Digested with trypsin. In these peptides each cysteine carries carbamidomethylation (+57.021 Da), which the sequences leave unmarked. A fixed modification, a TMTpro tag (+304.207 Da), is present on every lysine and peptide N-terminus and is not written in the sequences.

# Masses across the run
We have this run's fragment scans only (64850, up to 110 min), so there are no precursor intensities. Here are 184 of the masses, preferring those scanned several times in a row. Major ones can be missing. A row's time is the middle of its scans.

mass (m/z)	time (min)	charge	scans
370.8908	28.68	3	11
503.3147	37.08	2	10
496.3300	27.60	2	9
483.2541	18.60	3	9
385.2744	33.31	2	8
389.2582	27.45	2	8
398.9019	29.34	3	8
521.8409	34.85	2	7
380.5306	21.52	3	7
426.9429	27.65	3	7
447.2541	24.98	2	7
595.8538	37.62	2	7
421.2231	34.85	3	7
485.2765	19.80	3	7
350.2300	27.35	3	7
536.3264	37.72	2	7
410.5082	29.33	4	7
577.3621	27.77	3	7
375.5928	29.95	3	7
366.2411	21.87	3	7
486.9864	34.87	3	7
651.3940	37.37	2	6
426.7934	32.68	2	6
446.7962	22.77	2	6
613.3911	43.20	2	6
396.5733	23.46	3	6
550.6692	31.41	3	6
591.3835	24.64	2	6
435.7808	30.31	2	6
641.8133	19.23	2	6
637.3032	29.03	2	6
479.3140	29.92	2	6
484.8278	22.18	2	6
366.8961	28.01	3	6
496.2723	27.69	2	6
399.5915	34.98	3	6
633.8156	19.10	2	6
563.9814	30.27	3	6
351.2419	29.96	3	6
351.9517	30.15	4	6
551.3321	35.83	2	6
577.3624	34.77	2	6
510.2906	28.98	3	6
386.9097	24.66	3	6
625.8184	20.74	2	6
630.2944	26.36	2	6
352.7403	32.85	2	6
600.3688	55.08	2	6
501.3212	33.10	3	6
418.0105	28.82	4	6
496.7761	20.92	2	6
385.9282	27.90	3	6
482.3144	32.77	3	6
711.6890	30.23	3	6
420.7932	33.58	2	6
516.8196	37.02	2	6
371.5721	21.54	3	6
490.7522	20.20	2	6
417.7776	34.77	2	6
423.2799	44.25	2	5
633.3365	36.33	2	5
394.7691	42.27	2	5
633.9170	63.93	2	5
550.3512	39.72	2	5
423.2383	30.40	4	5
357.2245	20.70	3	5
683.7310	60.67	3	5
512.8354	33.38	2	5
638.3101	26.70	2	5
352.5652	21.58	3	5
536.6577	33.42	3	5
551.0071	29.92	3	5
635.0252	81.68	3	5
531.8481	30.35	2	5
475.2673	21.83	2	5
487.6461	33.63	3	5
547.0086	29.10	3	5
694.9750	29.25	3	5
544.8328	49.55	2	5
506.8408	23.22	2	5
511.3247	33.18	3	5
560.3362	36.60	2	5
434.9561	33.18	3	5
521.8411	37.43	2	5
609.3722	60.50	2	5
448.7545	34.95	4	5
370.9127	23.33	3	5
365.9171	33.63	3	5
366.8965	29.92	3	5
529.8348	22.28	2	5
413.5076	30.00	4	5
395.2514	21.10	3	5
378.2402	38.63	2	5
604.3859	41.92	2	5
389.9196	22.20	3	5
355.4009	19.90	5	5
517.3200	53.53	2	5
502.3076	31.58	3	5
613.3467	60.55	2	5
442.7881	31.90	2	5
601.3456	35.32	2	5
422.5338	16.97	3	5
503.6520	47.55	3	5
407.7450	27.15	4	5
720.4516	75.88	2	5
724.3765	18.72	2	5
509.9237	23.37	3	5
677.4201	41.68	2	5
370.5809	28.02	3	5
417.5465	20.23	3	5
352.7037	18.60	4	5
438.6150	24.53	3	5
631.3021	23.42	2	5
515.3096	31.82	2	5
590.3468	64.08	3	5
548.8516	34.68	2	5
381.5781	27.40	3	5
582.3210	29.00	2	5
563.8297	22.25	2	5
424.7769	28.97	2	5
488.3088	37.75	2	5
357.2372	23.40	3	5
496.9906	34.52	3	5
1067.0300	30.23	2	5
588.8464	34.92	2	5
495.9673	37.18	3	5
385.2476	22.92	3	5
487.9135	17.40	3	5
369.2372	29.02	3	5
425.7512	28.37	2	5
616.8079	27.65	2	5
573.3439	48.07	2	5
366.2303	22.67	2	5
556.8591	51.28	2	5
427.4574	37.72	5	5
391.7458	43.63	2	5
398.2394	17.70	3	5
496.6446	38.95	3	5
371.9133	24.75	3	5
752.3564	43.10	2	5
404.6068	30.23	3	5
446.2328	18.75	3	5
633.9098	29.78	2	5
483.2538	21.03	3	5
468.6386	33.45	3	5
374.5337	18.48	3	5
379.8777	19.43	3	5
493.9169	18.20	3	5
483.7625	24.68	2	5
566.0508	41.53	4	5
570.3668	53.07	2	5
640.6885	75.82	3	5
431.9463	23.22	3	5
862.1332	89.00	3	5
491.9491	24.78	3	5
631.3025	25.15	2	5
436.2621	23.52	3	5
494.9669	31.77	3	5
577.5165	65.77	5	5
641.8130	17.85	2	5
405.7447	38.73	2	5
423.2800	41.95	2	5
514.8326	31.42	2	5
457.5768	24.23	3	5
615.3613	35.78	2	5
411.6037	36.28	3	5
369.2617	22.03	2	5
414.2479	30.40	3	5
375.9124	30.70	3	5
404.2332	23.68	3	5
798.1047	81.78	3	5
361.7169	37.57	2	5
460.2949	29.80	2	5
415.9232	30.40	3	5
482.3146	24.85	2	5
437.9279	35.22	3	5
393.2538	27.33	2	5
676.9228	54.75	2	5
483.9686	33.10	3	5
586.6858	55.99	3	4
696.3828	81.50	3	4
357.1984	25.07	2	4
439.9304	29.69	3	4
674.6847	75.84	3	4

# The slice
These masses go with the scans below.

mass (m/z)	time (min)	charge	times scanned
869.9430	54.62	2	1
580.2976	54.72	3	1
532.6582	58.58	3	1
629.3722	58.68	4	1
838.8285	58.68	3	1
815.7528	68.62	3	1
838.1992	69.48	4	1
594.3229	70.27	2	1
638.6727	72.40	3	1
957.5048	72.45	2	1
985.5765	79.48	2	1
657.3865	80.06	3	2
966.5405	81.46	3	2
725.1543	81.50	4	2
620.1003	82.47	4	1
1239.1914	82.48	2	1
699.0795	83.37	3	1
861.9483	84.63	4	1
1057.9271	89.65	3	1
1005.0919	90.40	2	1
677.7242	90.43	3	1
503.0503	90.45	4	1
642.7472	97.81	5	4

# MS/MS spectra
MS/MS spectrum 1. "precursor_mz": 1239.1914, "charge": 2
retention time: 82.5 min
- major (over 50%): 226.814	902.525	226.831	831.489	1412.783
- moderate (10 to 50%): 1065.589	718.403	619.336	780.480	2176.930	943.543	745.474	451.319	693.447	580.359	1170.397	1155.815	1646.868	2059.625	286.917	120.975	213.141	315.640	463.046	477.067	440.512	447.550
Peaks accounted for:
| m/z | ion |
|---|---|
| 451.319 | y1 |
| 580.359 | y2 |
| 693.447 | y3 |
| 780.480 | y4 |
| 943.543 | y5 |
| 1412.783 | y10 |
| 619.336 | b3 |
| 718.403 | b4 |
| 831.489 | b5 |
| 902.525 | b6 |
| 1065.589 | b7 |
Top hit: GEQVLAYPGTTLYSLEK
Match confidence: secure, 99%

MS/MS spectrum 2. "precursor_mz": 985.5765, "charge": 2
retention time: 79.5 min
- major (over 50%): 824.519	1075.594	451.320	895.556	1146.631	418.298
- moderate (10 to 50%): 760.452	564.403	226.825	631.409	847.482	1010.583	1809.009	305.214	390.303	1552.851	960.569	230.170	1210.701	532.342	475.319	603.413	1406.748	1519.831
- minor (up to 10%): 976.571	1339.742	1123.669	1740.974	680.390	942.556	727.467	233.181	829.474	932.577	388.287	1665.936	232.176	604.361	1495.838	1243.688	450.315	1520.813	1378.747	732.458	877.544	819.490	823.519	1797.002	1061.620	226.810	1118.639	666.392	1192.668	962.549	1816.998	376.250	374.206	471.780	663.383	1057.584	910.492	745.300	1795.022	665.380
Peaks accounted for:
| m/z | ion |
|---|---|
| 451.320 | y1 |
| 564.403 | y2 |
| 727.467 | y3 |
| 824.519 | y4 |
| 895.556 | y5 |
| 1010.583 | y6 |
| 1123.669 | y7 |
| 1210.701 | y8 |
| 1339.742 | y9 |
| 1495.838 | y11 |
| 1552.851 | y12 |
| 418.298 | b1 |
| 475.319 | b2 |
| 532.342 | b3 |
| 631.409 | b4 |
| 760.452 | b5 |
| 847.482 | b6 |
| 960.569 | b7 |
| 1075.594 | b8 |
| 1146.631 | b9 |
| 1243.688 | b10 |
| 1406.748 | b11 |
| 1519.831 | b12 |
| 829.474 | b6-H2O |
| 942.556 | b7-H2O |
| 1057.584 | b8-H2O |
| 390.303 | a1 |
| 603.413 | a4 |
| 732.458 | a5 |
| 819.490 | a6 |
| 932.577 | a7 |
| 1118.639 | a9 |
| 1378.747 | a11 |
| 976.571 | precursor-H2O²⁺ |
| 374.206 | internal PYL |
| 305.214 | cleaved tag |
Top hit: IGGVESLDAPYLK
Match confidence: secure, 99%

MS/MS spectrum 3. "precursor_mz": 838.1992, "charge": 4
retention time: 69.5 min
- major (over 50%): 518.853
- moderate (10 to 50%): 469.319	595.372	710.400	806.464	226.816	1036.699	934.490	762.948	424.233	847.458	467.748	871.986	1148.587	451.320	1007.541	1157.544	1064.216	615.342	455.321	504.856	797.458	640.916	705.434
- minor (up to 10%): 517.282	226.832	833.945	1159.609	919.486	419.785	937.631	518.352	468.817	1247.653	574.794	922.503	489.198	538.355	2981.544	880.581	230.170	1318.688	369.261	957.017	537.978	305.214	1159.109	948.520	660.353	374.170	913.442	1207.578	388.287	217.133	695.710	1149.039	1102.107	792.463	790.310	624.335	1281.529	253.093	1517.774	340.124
Peaks accounted for:
| m/z | ion |
|---|---|
| 451.320 | y1 |
| 538.355 | y2 |
| 595.372 | y3 |
| 710.400 | y4 |
| 847.458 | y5 |
| 424.233 | y5²⁺ |
| 934.490 | y6 |
| 467.748 | y6²⁺ |
| 517.282 | y7²⁺ |
| 1148.587 | y8 |
| 574.794 | y8²⁺ |
| 1247.653 | y9 |
| 624.335 | y9²⁺ |
| 1318.688 | y10 |
| 913.442 | y15²⁺ |
| 1157.544 | y19²⁺ |
| 369.261 | b1²⁺ |
| 419.785 | b2²⁺ |
| 937.631 | b3 |
| 469.319 | b3²⁺ |
| 1036.699 | b4 |
| 518.853 | b4²⁺ |
| 640.916 | b6²⁺ |
| 705.434 | b7²⁺ |
| 762.948 | b8²⁺ |
| 806.464 | b9²⁺ |
| 871.986 | b10²⁺ |
| 922.503 | b11²⁺ |
| 1159.109 | b16²⁺ |
| 1149.039 | y19-NH3²⁺ |
| 797.458 | b9-H2O²⁺ |
| 957.017 | b12-H2O²⁺ |
| 1007.541 | b13-H2O²⁺ |
| 833.945 | precursor-NH3⁴⁺ |
| 253.093 | internal HD |
| 340.124 | internal SHD |
| 374.170 | internal PFE |
| 489.198 | internal PFED |
| 305.214 | cleaved tag |
| 1159.609 | b16²⁺+i |
Top hit: KTVVPFEDSMTSTAVDVSHDGSK
Match confidence: secure, 99%

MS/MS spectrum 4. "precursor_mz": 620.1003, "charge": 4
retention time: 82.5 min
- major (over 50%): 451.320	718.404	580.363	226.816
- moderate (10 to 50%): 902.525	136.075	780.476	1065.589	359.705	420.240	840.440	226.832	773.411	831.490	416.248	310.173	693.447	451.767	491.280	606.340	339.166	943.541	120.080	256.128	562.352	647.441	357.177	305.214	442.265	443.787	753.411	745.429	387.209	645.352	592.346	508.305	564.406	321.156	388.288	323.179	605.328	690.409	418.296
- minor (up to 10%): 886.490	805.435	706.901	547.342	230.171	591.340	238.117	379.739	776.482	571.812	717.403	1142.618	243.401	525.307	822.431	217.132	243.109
The same neutral mass as scan 1, at another charge and at about the same time. Recurring here: that scan's b5, b6, b7, y1, y2, y3, y4 and y5.
Peaks accounted for:
| m/z | ion |
|---|---|
| 451.320 | y1 |
| 580.363 | y2 |
| 693.447 | y3 |
| 780.476 | y4 |
| 943.541 | y5 |
| 706.901 | y10²⁺ |
| 491.280 | b2 |
| 718.404 | b4 |
| 831.490 | b5 |
| 902.525 | b6 |
| 1065.589 | b7 |
| 562.352 | y2-H2O |
| 591.340 | a3 |
| 690.409 | a4 |
| 238.117 | internal PGT-H2O |
| 256.128 | internal PGT |
| 339.166 | internal EQV-H2O |
| 357.177 | internal EQV |
| 136.075 | immonium Y |
| 305.214 | cleaved tag |
Top hit: GEQVLAYPGTTLYSLEK
Match confidence: secure, 99%

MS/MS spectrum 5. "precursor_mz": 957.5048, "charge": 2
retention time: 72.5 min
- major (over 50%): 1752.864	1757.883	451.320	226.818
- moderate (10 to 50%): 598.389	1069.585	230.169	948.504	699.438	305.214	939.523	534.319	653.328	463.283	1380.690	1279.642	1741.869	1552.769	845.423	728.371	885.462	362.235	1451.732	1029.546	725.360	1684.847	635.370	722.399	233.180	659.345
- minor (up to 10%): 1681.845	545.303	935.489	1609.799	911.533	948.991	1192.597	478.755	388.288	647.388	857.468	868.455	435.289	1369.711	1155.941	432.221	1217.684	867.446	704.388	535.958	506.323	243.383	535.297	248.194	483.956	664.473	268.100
Peaks accounted for:
| m/z | ion |
|---|---|
| 432.221 | y3 |
| 545.303 | y4 |
| 659.345 | y5 |
| 845.423 | y6 |
| 1029.546 | y8 |
| 1192.597 | y9 |
| 1279.642 | y10 |
| 1380.690 | y11 |
| 1451.732 | y12 |
| 1552.769 | y13 |
| 362.235 | b1 |
| 463.283 | b2 |
| 534.319 | b3 |
| 635.370 | b4 |
| 722.399 | b5 |
| 885.462 | b6 |
| 1069.585 | b8 |
| 1369.711 | b10 |
| 704.388 | b5-H2O |
| 867.446 | b6-H2O |
| 435.289 | a2 |
| 506.323 | a3 |
| 857.468 | a6 |
| 948.504 | precursor-H2O²⁺ |
| 948.991 | precursor-NH3²⁺ |
| 305.214 | cleaved tag |
Top hit: GTATSYAIWNLQER
Match confidence: secure, 99%

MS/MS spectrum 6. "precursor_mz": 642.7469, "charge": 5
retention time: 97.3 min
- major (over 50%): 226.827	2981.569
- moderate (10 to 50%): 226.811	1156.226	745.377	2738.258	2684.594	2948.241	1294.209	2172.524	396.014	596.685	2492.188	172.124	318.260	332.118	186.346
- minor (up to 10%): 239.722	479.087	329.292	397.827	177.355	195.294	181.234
Peaks accounted for: no assignments
Top hit: none found

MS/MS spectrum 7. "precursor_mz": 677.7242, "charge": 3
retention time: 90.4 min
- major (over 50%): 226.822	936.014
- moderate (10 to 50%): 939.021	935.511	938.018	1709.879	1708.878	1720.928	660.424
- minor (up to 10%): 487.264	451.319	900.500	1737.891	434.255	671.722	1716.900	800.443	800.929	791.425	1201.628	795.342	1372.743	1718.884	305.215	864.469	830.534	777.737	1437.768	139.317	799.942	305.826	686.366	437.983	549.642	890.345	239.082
Peaks accounted for: no assignments
Top hit: no confident match

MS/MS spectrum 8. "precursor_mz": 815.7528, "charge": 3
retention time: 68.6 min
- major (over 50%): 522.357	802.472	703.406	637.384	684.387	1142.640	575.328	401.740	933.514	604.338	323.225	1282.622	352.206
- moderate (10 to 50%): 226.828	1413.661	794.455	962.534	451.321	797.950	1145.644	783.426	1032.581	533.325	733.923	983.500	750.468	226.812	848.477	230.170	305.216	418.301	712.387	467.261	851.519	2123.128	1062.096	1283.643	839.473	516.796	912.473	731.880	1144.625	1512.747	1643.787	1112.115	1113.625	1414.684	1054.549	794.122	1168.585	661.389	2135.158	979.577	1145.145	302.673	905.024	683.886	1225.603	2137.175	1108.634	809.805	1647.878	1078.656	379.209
Peaks accounted for:
| m/z | ion |
|---|---|
| 379.209 | y3 |
| 575.328 | y5 |
| 712.387 | y6 |
| 783.426 | y7 |
| 912.473 | y8 |
| 983.500 | y9 |
| 1054.549 | y10 |
| 1168.585 | y11 |
| 1225.603 | y12 |
| 1282.622 | y13 |
| 1413.661 | y14 |
| 1512.747 | y15 |
| 1643.787 | y16 |
| 604.338 | b3 |
| 703.406 | b4 |
| 802.472 | b5 |
| 933.514 | b6 |
| 1032.581 | b7 |
| 305.216 | cleaved tag |
Top hit: NANVVMVMGGNAAEAHPVGFR
Match confidence: secure, 99%

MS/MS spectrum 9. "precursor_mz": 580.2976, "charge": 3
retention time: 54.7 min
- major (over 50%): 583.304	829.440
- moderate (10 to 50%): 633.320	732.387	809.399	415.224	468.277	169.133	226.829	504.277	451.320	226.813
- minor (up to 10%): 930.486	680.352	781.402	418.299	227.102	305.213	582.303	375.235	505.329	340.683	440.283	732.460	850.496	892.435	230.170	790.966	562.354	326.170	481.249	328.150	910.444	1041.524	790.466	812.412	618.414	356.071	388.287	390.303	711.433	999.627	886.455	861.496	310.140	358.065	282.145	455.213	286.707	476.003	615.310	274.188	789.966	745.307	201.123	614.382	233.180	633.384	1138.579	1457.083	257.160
Peaks accounted for:
| m/z | ion |
|---|---|
| 274.188 | y2 |
| 375.235 | y3 |
| 504.277 | y4 |
| 633.320 | y5 |
| 732.387 | y6 |
| 829.440 | y7 |
| 415.224 | y7²⁺ |
| 930.486 | y8 |
| 468.277 | b1 |
| 583.304 | b2 |
| 680.352 | b3 |
| 809.399 | b4 |
| 910.444 | b5 |
| 257.160 | y2-NH3 |
| 615.310 | y5-H2O |
| 812.412 | y7-NH3 |
| 1041.524 | y9-H2O |
| 1138.579 | y10-H2O |
| 892.435 | b5-H2O |
| 440.283 | a1 |
| 781.402 | a4 |
| 201.123 | internal TV |
| 227.102 | internal PE |
| 310.140 | internal PET-H2O |
| 326.170 | internal PVE |
| 328.150 | internal PET |
| 455.213 | internal PVEE |
| 305.213 | cleaved tag |
Top hit: YDPETPVEETVR
Match confidence: secure, 99%

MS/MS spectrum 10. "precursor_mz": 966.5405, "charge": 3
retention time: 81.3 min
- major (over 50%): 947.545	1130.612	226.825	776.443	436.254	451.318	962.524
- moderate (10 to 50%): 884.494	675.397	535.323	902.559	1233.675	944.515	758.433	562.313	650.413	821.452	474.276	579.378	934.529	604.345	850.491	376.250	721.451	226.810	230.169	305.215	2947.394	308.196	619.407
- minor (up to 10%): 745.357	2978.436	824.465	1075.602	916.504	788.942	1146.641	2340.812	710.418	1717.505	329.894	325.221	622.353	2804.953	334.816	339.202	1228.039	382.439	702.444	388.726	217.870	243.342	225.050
Peaks accounted for:
| m/z | ion |
|---|---|
| 451.318 | y1 |
| 579.378 | y2 |
| 650.413 | y3 |
| 721.451 | y4 |
| 850.491 | y5 |
| 947.545 | y6 |
| 474.276 | y6²⁺ |
| 1075.602 | y7 |
| 1146.641 | y8 |
| 1233.675 | y9 |
| 884.494 | y14²⁺ |
| 376.250 | b1 |
| 562.313 | b3 |
| 675.397 | b4 |
| 776.443 | b5 |
| 962.524 | b6 |
| 1130.612 | b8 |
| 758.433 | b5-H2O |
| 944.515 | b6-H2O |
| 934.529 | a6 |
| 308.196 | internal PPI |
| 339.202 | internal PIQ |
| 436.254 | internal PPIQ |
| 535.323 | internal PPIQV |
| 604.345 | internal PAPPIQ |
| 622.353 | internal PPIQVS |
| 305.215 | cleaved tag |
Top hit: AGEITWPAPPIQVSAQPQ[Deamidated]AAQK
Match confidence: secure, 99%

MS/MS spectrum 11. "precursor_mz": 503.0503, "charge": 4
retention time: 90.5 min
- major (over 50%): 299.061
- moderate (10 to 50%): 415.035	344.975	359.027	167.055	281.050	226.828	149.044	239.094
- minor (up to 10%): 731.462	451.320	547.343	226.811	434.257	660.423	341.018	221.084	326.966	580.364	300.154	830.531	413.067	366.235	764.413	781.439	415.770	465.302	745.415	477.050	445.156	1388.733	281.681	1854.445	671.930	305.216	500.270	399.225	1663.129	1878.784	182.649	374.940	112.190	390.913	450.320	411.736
Peaks accounted for:
| m/z | ion |
|---|---|
| 451.320 | y1 |
| 580.364 | y2 |
| 781.439 | y4 |
| 434.257 | b1 |
| 547.343 | b2 |
| 660.423 | b3 |
| 731.462 | b4 |
| 830.531 | b5 |
| 281.681 | y2-H2O²⁺ |
| 764.413 | y4-NH3 |
| 305.216 | cleaved tag |
Top hit: EILAVVEAVSNEK
Match confidence: probable, 90%

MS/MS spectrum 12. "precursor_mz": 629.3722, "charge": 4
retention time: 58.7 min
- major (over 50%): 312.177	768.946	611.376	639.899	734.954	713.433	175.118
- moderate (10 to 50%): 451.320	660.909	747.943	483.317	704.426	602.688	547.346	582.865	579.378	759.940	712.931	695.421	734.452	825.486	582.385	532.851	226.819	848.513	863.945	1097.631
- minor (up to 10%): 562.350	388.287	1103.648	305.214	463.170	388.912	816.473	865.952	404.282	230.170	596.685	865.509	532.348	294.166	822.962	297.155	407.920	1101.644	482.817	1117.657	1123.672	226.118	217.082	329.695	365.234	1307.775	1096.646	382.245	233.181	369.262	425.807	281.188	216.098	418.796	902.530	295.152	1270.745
Peaks accounted for:
| m/z | ion |
|---|---|
| 451.320 | y1 |
| 579.378 | y2 |
| 865.509 | y5 |
| 369.262 | b1²⁺ |
| 425.807 | b2²⁺ |
| 483.317 | b3²⁺ |
| 547.346 | b4²⁺ |
| 582.865 | b5²⁺ |
| 611.376 | b6²⁺ |
| 660.909 | b7²⁺ |
| 704.426 | b8²⁺ |
| 768.946 | b9²⁺ |
| 825.486 | b10²⁺ |
| 562.350 | y2-NH3 |
| 695.421 | b8-H2O²⁺ |
| 759.940 | b9-H2O²⁺ |
| 902.530 | b12-H2O²⁺ |
| 216.098 | internal TN |
| 217.082 | internal SE |
| 305.214 | cleaved tag |
Top hit: KLDQAGVSELATNQK
Match confidence: secure, 99%

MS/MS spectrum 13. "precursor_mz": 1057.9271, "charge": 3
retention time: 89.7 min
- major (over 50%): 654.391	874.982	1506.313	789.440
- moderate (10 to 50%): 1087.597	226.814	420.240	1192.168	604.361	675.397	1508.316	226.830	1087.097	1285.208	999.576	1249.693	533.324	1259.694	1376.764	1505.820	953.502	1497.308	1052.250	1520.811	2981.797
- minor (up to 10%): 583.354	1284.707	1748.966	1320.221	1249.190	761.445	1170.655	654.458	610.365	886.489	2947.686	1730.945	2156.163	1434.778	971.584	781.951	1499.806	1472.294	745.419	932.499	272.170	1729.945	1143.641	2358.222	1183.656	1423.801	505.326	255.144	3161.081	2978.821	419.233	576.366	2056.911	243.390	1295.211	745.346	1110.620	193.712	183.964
Peaks accounted for:
| m/z | ion |
|---|---|
| 272.170 | y2 |
| 583.354 | y5 |
| 654.391 | y6 |
| 953.502 | y9 |
| 781.951 | y15²⁺ |
| 1748.966 | y17 |
| 874.982 | y17²⁺ |
| 932.499 | y18²⁺ |
| 1087.097 | y21²⁺ |
| 1143.641 | y22²⁺ |
| 1192.168 | y23²⁺ |
| 1249.190 | y24²⁺ |
| 1284.707 | y25²⁺ |
| 1320.221 | y26²⁺ |
| 1376.764 | y27²⁺ |
| 420.240 | b1 |
| 533.324 | b2 |
| 604.361 | b3 |
| 675.397 | b4 |
| 789.440 | b5 |
| 886.489 | b6 |
| 999.576 | b7 |
| 1423.801 | b11 |
| 1259.694 | b22²⁺ |
| 1295.211 | b23²⁺ |
| 255.144 | y2-NH3 |
| 1730.945 | y17-H2O |
| 2156.163 | y21-NH3 |
| 1183.656 | y23-NH3²⁺ |
| 505.326 | a2 |
| 576.366 | a3 |
| 761.445 | a5 |
| 971.584 | a7 |
| 1052.250 | precursor-NH3³⁺ |
| 1087.597 | y21²⁺+i |
| 1249.693 | y24²⁺+i |
| 1285.208 | y25²⁺+i |
Top hit: DLAANPIPVLDGELVGALRPSDAPLTPR
Match confidence: secure, 99%

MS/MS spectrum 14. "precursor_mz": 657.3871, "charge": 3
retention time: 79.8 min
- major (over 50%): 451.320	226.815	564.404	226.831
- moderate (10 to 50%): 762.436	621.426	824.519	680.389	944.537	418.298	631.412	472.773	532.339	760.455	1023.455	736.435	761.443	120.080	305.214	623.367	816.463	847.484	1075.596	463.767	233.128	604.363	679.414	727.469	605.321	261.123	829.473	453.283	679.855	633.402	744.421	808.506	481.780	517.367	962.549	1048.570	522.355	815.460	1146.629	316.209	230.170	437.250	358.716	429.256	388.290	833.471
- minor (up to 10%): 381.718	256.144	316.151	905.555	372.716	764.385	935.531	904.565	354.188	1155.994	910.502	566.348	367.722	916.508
The same neutral mass as scan 2, in a different charge state and at about the same time. Shared peaks include scan 2's b5, b6, b8, b9, y1, y2, y3 and y4.
Peaks accounted for:
| m/z | ion |
|---|---|
| 451.320 | y1 |
| 564.404 | y2 |
| 727.469 | y3 |
| 824.519 | y4 |
| 418.298 | b1 |
| 532.339 | b3 |
| 631.412 | b4 |
| 760.455 | b5 |
| 847.484 | b6 |
| 1075.596 | b8 |
| 1146.629 | b9 |
| 829.473 | b6-H2O |
| 316.151 | internal VES |
| 305.214 | cleaved tag |
Top hit: IGGVESLDAPYLK
Match confidence: secure, 99%

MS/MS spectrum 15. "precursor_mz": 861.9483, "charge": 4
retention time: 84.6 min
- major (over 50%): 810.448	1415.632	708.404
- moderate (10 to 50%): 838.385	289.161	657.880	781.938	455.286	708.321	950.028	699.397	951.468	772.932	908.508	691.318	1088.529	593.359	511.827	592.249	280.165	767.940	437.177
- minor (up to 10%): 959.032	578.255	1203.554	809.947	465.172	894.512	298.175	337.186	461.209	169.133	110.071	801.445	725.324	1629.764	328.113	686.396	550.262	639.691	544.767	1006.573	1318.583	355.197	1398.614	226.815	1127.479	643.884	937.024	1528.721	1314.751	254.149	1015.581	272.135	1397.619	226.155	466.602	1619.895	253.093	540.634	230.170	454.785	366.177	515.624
Peaks accounted for:
| m/z | ion |
|---|---|
| 289.161 | y2 |
| 461.209 | y4 |
| 592.249 | y5 |
| 691.318 | y6 |
| 838.385 | y7 |
| 951.468 | y8 |
| 1088.529 | y9 |
| 544.767 | y9²⁺ |
| 1203.554 | y10 |
| 1318.583 | y11 |
| 1415.632 | y12 |
| 708.321 | y12²⁺ |
| 1528.721 | y13 |
| 1629.764 | y14 |
| 455.286 | b3²⁺ |
| 511.827 | b4²⁺ |
| 593.359 | b5²⁺ |
| 1314.751 | b6 |
| 657.880 | b6²⁺ |
| 708.404 | b7²⁺ |
| 781.938 | b8²⁺ |
| 1619.895 | b9 |
| 810.448 | b9²⁺ |
| 908.508 | b11²⁺ |
| 959.032 | b12²⁺ |
| 1015.581 | b13²⁺ |
| 272.135 | y2-NH3 |
| 1397.619 | y12-H2O |
| 1398.614 | y12-NH3 |
| 699.397 | b7-H2O²⁺ |
| 772.932 | b8-H2O²⁺ |
| 801.445 | b9-H2O²⁺ |
| 950.028 | b12-H2O²⁺ |
| 1006.573 | b13-H2O²⁺ |
| 253.093 | internal DH |
| 254.149 | internal GPV |
| 280.165 | internal PVT-H2O |
| 298.175 | internal PVT |
| 328.113 | internal PDD |
| 355.197 | internal GPVT |
| 366.177 | internal DHL |
| 465.172 | internal PDDH |
| 578.255 | internal PDDHL |
| 725.324 | internal PDDHLF |
| 110.071 | immonium H |
Top hit: KGDIYETFGPVTIPDDHLFVMGDNR
Match confidence: secure, 99%

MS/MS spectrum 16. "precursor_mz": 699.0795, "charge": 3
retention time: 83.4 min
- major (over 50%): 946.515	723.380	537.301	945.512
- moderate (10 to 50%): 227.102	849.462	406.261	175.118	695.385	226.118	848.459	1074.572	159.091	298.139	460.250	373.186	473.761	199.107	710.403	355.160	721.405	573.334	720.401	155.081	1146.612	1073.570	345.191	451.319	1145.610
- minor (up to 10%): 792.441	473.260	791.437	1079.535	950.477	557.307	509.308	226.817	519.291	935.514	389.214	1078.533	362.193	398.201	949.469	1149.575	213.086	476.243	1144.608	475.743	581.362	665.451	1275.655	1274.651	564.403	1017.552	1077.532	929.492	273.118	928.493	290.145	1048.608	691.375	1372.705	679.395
Peaks accounted for:
| m/z | ion |
|---|---|
| 451.319 | y1 |
| 564.403 | y2 |
| 665.451 | y3 |
| 581.362 | b2 |
| 710.403 | b3 |
| 935.514 | b5 |
| 1048.608 | b6 |
Top hit: YIEPQLPDVATLK
Match confidence: favoured, 70%
Probable second peptide in the scan: TMWPEAGAPGAFIAVDR [z=3] - y1 175.118, y2 290.145, y3 389.214, y4 460.250, b2 537.301, y5 573.334, y6 720.401, b3 723.380, y7 791.437, y8 848.459, y9 945.512, y11 1073.570, b7 1077.532, y12 1144.608

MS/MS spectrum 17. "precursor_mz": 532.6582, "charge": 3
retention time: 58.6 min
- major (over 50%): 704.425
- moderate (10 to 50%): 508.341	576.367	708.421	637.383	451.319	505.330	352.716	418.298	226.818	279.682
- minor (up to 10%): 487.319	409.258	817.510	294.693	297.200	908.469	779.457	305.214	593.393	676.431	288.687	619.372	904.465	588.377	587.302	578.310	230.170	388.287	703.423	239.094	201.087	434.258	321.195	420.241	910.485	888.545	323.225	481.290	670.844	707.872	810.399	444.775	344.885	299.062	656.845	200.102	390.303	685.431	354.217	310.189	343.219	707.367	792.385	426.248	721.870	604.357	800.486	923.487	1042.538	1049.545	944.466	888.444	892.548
Peaks accounted for:
| m/z | ion |
|---|---|
| 451.319 | y1 |
| 508.341 | y2 |
| 637.383 | y3 |
| 708.421 | y4 |
| 779.457 | y5 |
| 892.548 | y6 |
| 418.298 | b1 |
| 505.330 | b2 |
| 576.367 | b3 |
| 704.425 | b4 |
| 817.510 | b5 |
| 888.545 | b6 |
| 619.372 | y3-H2O |
| 310.189 | y3-H2O²⁺ |
| 487.319 | b2-H2O |
| 800.486 | b5-NH3 |
| 390.303 | a1 |
| 676.431 | a4 |
| 200.102 | internal AQ |
| 201.087 | internal AE |
| 305.214 | cleaved tag |
Top hit: ISAQLAAEGK
Match confidence: secure, 99%

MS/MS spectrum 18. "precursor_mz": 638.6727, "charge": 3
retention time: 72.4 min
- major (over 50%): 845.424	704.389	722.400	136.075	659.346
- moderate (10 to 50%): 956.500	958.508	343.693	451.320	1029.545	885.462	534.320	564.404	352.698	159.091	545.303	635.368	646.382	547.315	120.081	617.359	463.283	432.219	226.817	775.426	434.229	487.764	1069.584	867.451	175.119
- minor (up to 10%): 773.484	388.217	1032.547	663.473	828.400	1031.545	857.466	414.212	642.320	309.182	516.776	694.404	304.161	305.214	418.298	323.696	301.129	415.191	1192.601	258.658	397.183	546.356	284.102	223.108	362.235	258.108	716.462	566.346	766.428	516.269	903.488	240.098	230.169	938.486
The same neutral mass as scan 5, in a different charge state and at about the same time. Recurring here: scan 5's b6, b8, y3, y4, y5, y6, y8 and y9.
Peaks accounted for:
| m/z | ion |
|---|---|
| 175.119 | y1 |
| 304.161 | y2 |
| 432.219 | y3 |
| 545.303 | y4 |
| 659.346 | y5 |
| 845.424 | y6 |
| 958.508 | y7 |
| 1029.545 | y8 |
| 1192.601 | y9 |
| 362.235 | b1 |
| 463.283 | b2 |
| 534.320 | b3 |
| 635.368 | b4 |
| 722.400 | b5 |
| 885.462 | b6 |
| 956.500 | b7 |
| 1069.584 | b8 |
| 414.212 | y3-H2O |
| 415.191 | y3-NH3 |
| 642.320 | y5-NH3 |
| 828.400 | y6-NH3 |
| 617.359 | b4-H2O |
| 704.389 | b5-H2O |
| 867.451 | b6-H2O |
| 938.486 | b7-H2O |
| 694.404 | a5 |
| 857.466 | a6 |
| 240.098 | internal QE-H2O |
| 258.108 | internal QE |
| 301.129 | internal WN |
| 136.075 | immonium Y |
| 159.091 | immonium W |
| 305.214 | cleaved tag |
Top hit: GTATSYAIWNLQER
Match confidence: secure, 99%
Probable second peptide in the scan: NQVEQAGFAVLK [z=3] - y1 451.320, b2 547.315, y2 564.404, b3 646.382, y3 663.473, b4 775.426, b5 903.488, b7 1031.545

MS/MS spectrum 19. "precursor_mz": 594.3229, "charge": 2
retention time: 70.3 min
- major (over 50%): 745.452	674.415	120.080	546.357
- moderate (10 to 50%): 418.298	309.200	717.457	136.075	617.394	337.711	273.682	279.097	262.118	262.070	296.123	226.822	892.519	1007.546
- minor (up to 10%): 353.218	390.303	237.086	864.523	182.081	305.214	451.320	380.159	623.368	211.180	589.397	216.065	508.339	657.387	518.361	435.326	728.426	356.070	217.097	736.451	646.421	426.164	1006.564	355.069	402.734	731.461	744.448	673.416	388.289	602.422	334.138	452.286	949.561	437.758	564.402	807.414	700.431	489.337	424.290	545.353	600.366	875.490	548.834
Peaks accounted for:
| m/z | ion |
|---|---|
| 182.081 | y1 |
| 296.123 | y2 |
| 418.298 | b1 |
| 546.357 | b2 |
| 617.394 | b3 |
| 674.415 | b4 |
| 745.452 | b5 |
| 892.519 | b6 |
| 1006.564 | b7 |
| 279.097 | y2-NH3 |
| 426.164 | y3-NH3 |
| 600.366 | b3-NH3 |
| 657.387 | b4-NH3 |
| 728.426 | b5-NH3 |
| 875.490 | b6-NH3 |
| 390.303 | a1 |
| 518.361 | a2 |
| 589.397 | a3 |
| 646.421 | a4 |
| 717.457 | a5 |
| 864.523 | a6 |
| 262.118 | internal FN |
| 120.080 | immonium F |
| 136.075 | immonium Y |
| 305.214 | cleaved tag |
Top hit: LQAGAFNY
Match confidence: secure, 99%

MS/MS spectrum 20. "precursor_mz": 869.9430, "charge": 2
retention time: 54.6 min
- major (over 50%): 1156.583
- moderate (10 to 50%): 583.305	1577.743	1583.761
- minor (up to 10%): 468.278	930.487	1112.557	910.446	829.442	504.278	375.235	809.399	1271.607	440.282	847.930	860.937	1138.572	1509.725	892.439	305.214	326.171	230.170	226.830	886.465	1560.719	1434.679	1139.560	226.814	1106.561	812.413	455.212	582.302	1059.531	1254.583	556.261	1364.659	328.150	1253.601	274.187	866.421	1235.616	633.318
Same neutral mass as scan 9, at another charge and at about the same time. Shared peaks include that scan's b4, b5, y2, y3, y4, y5, y7 and y8.
Peaks accounted for:
| m/z | ion |
|---|---|
| 274.187 | y2 |
| 375.235 | y3 |
| 504.278 | y4 |
| 633.318 | y5 |
| 829.442 | y7 |
| 930.487 | y8 |
| 1059.531 | y9 |
| 1156.583 | y10 |
| 1271.607 | y11 |
| 468.278 | b1 |
| 583.305 | b2 |
| 809.399 | b4 |
| 910.446 | b5 |
| 1106.561 | b7 |
| 1235.616 | b8 |
| 1364.659 | b9 |
| 812.413 | y7-NH3 |
| 1138.572 | y10-H2O |
| 1139.560 | y10-NH3 |
| 1253.601 | y11-H2O |
| 1254.583 | y11-NH3 |
| 892.439 | b5-H2O |
| 440.282 | a1 |
| 860.937 | precursor-H2O²⁺ |
| 326.171 | internal PVE |
| 328.150 | internal PET |
| 455.212 | internal PVEE |
| 556.261 | internal PVEET |
| 305.214 | cleaved tag |
Top hit: YDPETPVEETVR
Match confidence: secure, 99%

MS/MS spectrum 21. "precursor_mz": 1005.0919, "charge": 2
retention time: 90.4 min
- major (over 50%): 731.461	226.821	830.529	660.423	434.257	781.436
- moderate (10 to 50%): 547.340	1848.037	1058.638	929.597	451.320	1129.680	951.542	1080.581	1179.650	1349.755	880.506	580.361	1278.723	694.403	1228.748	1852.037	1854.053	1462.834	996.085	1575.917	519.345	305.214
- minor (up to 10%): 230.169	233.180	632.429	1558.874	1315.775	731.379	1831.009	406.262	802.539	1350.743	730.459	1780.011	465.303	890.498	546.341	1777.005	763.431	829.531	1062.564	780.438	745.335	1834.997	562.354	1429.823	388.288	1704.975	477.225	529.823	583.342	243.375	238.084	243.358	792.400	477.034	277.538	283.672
The same neutral mass as scan 11, at another charge and at about the same time. Recurring here: that scan's b1, b2, b3, b4, b5, y1, y2 and y4.
Peaks accounted for:
| m/z | ion |
|---|---|
| 451.320 | y1 |
| 580.361 | y2 |
| 694.403 | y3 |
| 781.436 | y4 |
| 880.506 | y5 |
| 951.542 | y6 |
| 1080.581 | y7 |
| 1179.650 | y8 |
| 1278.723 | y9 |
| 1349.755 | y10 |
| 1462.834 | y11 |
| 1575.917 | y12 |
| 434.257 | b1 |
| 547.340 | b2 |
| 660.423 | b3 |
| 731.461 | b4 |
| 830.529 | b5 |
| 929.597 | b6 |
| 1058.638 | b7 |
| 1129.680 | b8 |
| 1228.748 | b9 |
| 1315.775 | b10 |
| 1429.823 | b11 |
| 1558.874 | b12 |
| 562.354 | y2-H2O |
| 763.431 | y4-H2O |
| 1062.564 | y7-H2O |
| 406.262 | a1 |
| 519.345 | a2 |
| 632.429 | a3 |
| 802.539 | a5 |
| 996.085 | precursor-H2O²⁺ |
| 305.214 | cleaved tag |
Top hit: EILAVVEAVSNEK
Match confidence: secure, 99%

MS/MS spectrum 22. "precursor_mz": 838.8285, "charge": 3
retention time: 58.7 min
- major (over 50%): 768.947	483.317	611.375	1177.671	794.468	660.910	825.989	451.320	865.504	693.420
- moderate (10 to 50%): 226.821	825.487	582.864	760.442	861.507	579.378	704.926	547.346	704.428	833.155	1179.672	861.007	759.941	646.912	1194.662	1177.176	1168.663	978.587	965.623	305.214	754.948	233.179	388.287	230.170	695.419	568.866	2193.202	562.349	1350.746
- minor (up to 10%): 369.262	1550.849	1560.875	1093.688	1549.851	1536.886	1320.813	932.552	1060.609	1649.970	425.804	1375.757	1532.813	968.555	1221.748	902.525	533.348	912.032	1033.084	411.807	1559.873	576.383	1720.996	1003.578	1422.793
The same neutral mass as scan 12, at another charge and at about the same time. Shared peaks include that scan's b6²⁺, b7²⁺, b8²⁺, b9²⁺, b10²⁺, y1, y2 and y5.
Peaks accounted for:
| m/z | ion |
|---|---|
| 451.320 | y1 |
| 579.378 | y2 |
| 693.420 | y3 |
| 794.468 | y4 |
| 865.504 | y5 |
| 978.587 | y6 |
| 1194.662 | y8 |
| 1350.746 | y10 |
| 1549.851 | y12 |
| 369.262 | b1²⁺ |
| 425.804 | b2²⁺ |
| 965.623 | b3 |
| 483.317 | b3²⁺ |
| 1093.688 | b4 |
| 547.346 | b4²⁺ |
| 582.864 | b5²⁺ |
| 1221.748 | b6 |
| 611.375 | b6²⁺ |
| 1320.813 | b7 |
| 660.910 | b7²⁺ |
| 704.428 | b8²⁺ |
| 1536.886 | b9 |
| 768.947 | b9²⁺ |
| 1649.970 | b10 |
| 825.487 | b10²⁺ |
| 1720.996 | b11 |
| 861.007 | b11²⁺ |
| 968.555 | b13²⁺ |
| 562.349 | y2-NH3 |
| 1532.813 | y12-NH3 |
| 695.419 | b8-H2O²⁺ |
| 759.941 | b9-H2O²⁺ |
| 902.525 | b12-H2O²⁺ |
| 833.155 | precursor-NH3³⁺ |
| 305.214 | cleaved tag |
| 704.926 | b8²⁺+i |
| 760.442 | b9-H2O²⁺+i |
| 825.989 | b10²⁺+i |
| 861.507 | b11²⁺+i |
| 1550.849 | y12+i |
Top hit: KLDQAGVSELATNQK
Match confidence: secure, 99%

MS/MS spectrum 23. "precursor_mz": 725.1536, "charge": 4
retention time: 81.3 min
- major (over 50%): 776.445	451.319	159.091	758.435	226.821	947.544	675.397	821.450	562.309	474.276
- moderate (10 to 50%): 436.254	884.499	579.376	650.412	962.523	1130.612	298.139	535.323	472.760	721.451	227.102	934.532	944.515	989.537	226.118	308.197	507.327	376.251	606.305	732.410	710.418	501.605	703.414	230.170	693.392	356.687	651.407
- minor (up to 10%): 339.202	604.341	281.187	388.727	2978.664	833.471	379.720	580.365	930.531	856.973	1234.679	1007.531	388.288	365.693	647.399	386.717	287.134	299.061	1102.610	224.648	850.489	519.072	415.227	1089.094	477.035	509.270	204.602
The same neutral mass as scan 10, at another charge and at about the same time. The peaks in common include that scan's y1, y2, y3, y4, y5, y6, y6²⁺ and y14²⁺.
Peaks accounted for:
| m/z | ion |
|---|---|
| 451.319 | y1 |
| 579.376 | y2 |
| 650.412 | y3 |
| 721.451 | y4 |
| 850.489 | y5 |
| 947.544 | y6 |
| 474.276 | y6²⁺ |
| 884.499 | y14²⁺ |
| 376.251 | b1 |
| 562.309 | b3 |
| 675.397 | b4 |
| 776.445 | b5 |
| 962.523 | b6 |
| 1130.612 | b8 |
| 833.471 | y5-NH3 |
| 758.435 | b5-H2O |
| 944.515 | b6-H2O |
| 647.399 | a4 |
| 934.532 | a6 |
| 226.118 | internal QP |
| 227.102 | internal PQ[Deamidated] |
| 287.134 | internal SAQ |
| 298.139 | internal PQ[Deamidated]A |
| 308.197 | internal PPI |
| 339.202 | internal PIQ |
| 436.254 | internal PPIQ |
| 535.323 | internal PPIQV |
| 604.341 | internal PAPPIQ |
| 159.091 | immonium W |
Top hit: AGEITWPAPPIQVSAQPQ[Deamidated]AAQK
Match confidence: secure, 99%

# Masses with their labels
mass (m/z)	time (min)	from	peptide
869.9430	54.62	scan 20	YDPETPVEETVR
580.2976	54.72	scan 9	YDPETPVEETVR
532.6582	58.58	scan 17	ISAQLAAEGK
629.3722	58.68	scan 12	KLDQAGVSELATNQK
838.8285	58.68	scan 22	KLDQAGVSELATNQK
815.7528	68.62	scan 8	NANVVMVMGGNAAEAHPVGFR
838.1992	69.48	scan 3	KTVVPFEDSMTSTAVDVSHDGSK
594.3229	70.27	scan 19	LQAGAFNY
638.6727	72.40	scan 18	GTATSYAIWNLQER
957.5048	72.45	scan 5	GTATSYAIWNLQER
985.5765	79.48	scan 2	IGGVESLDAPYLK
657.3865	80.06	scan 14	IGGVESLDAPYLK
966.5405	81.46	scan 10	AGEITWPAPPIQVSAQPQ[Deamidated]AAQK
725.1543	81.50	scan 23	AGEITWPAPPIQVSAQPQ[Deamidated]AAQK
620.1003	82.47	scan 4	GEQVLAYPGTTLYSLEK
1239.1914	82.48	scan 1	GEQVLAYPGTTLYSLEK
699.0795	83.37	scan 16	YIEPQLPDVATLK (uncertain)
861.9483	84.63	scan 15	KGDIYETFGPVTIPDDHLFVMGDNR
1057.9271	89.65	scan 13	DLAANPIPVLDGELVGALRPSDAPLTPR
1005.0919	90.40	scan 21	EILAVVEAVSNEK
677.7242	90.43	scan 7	unknown
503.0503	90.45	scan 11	EILAVVEAVSNEK
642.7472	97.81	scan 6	unknown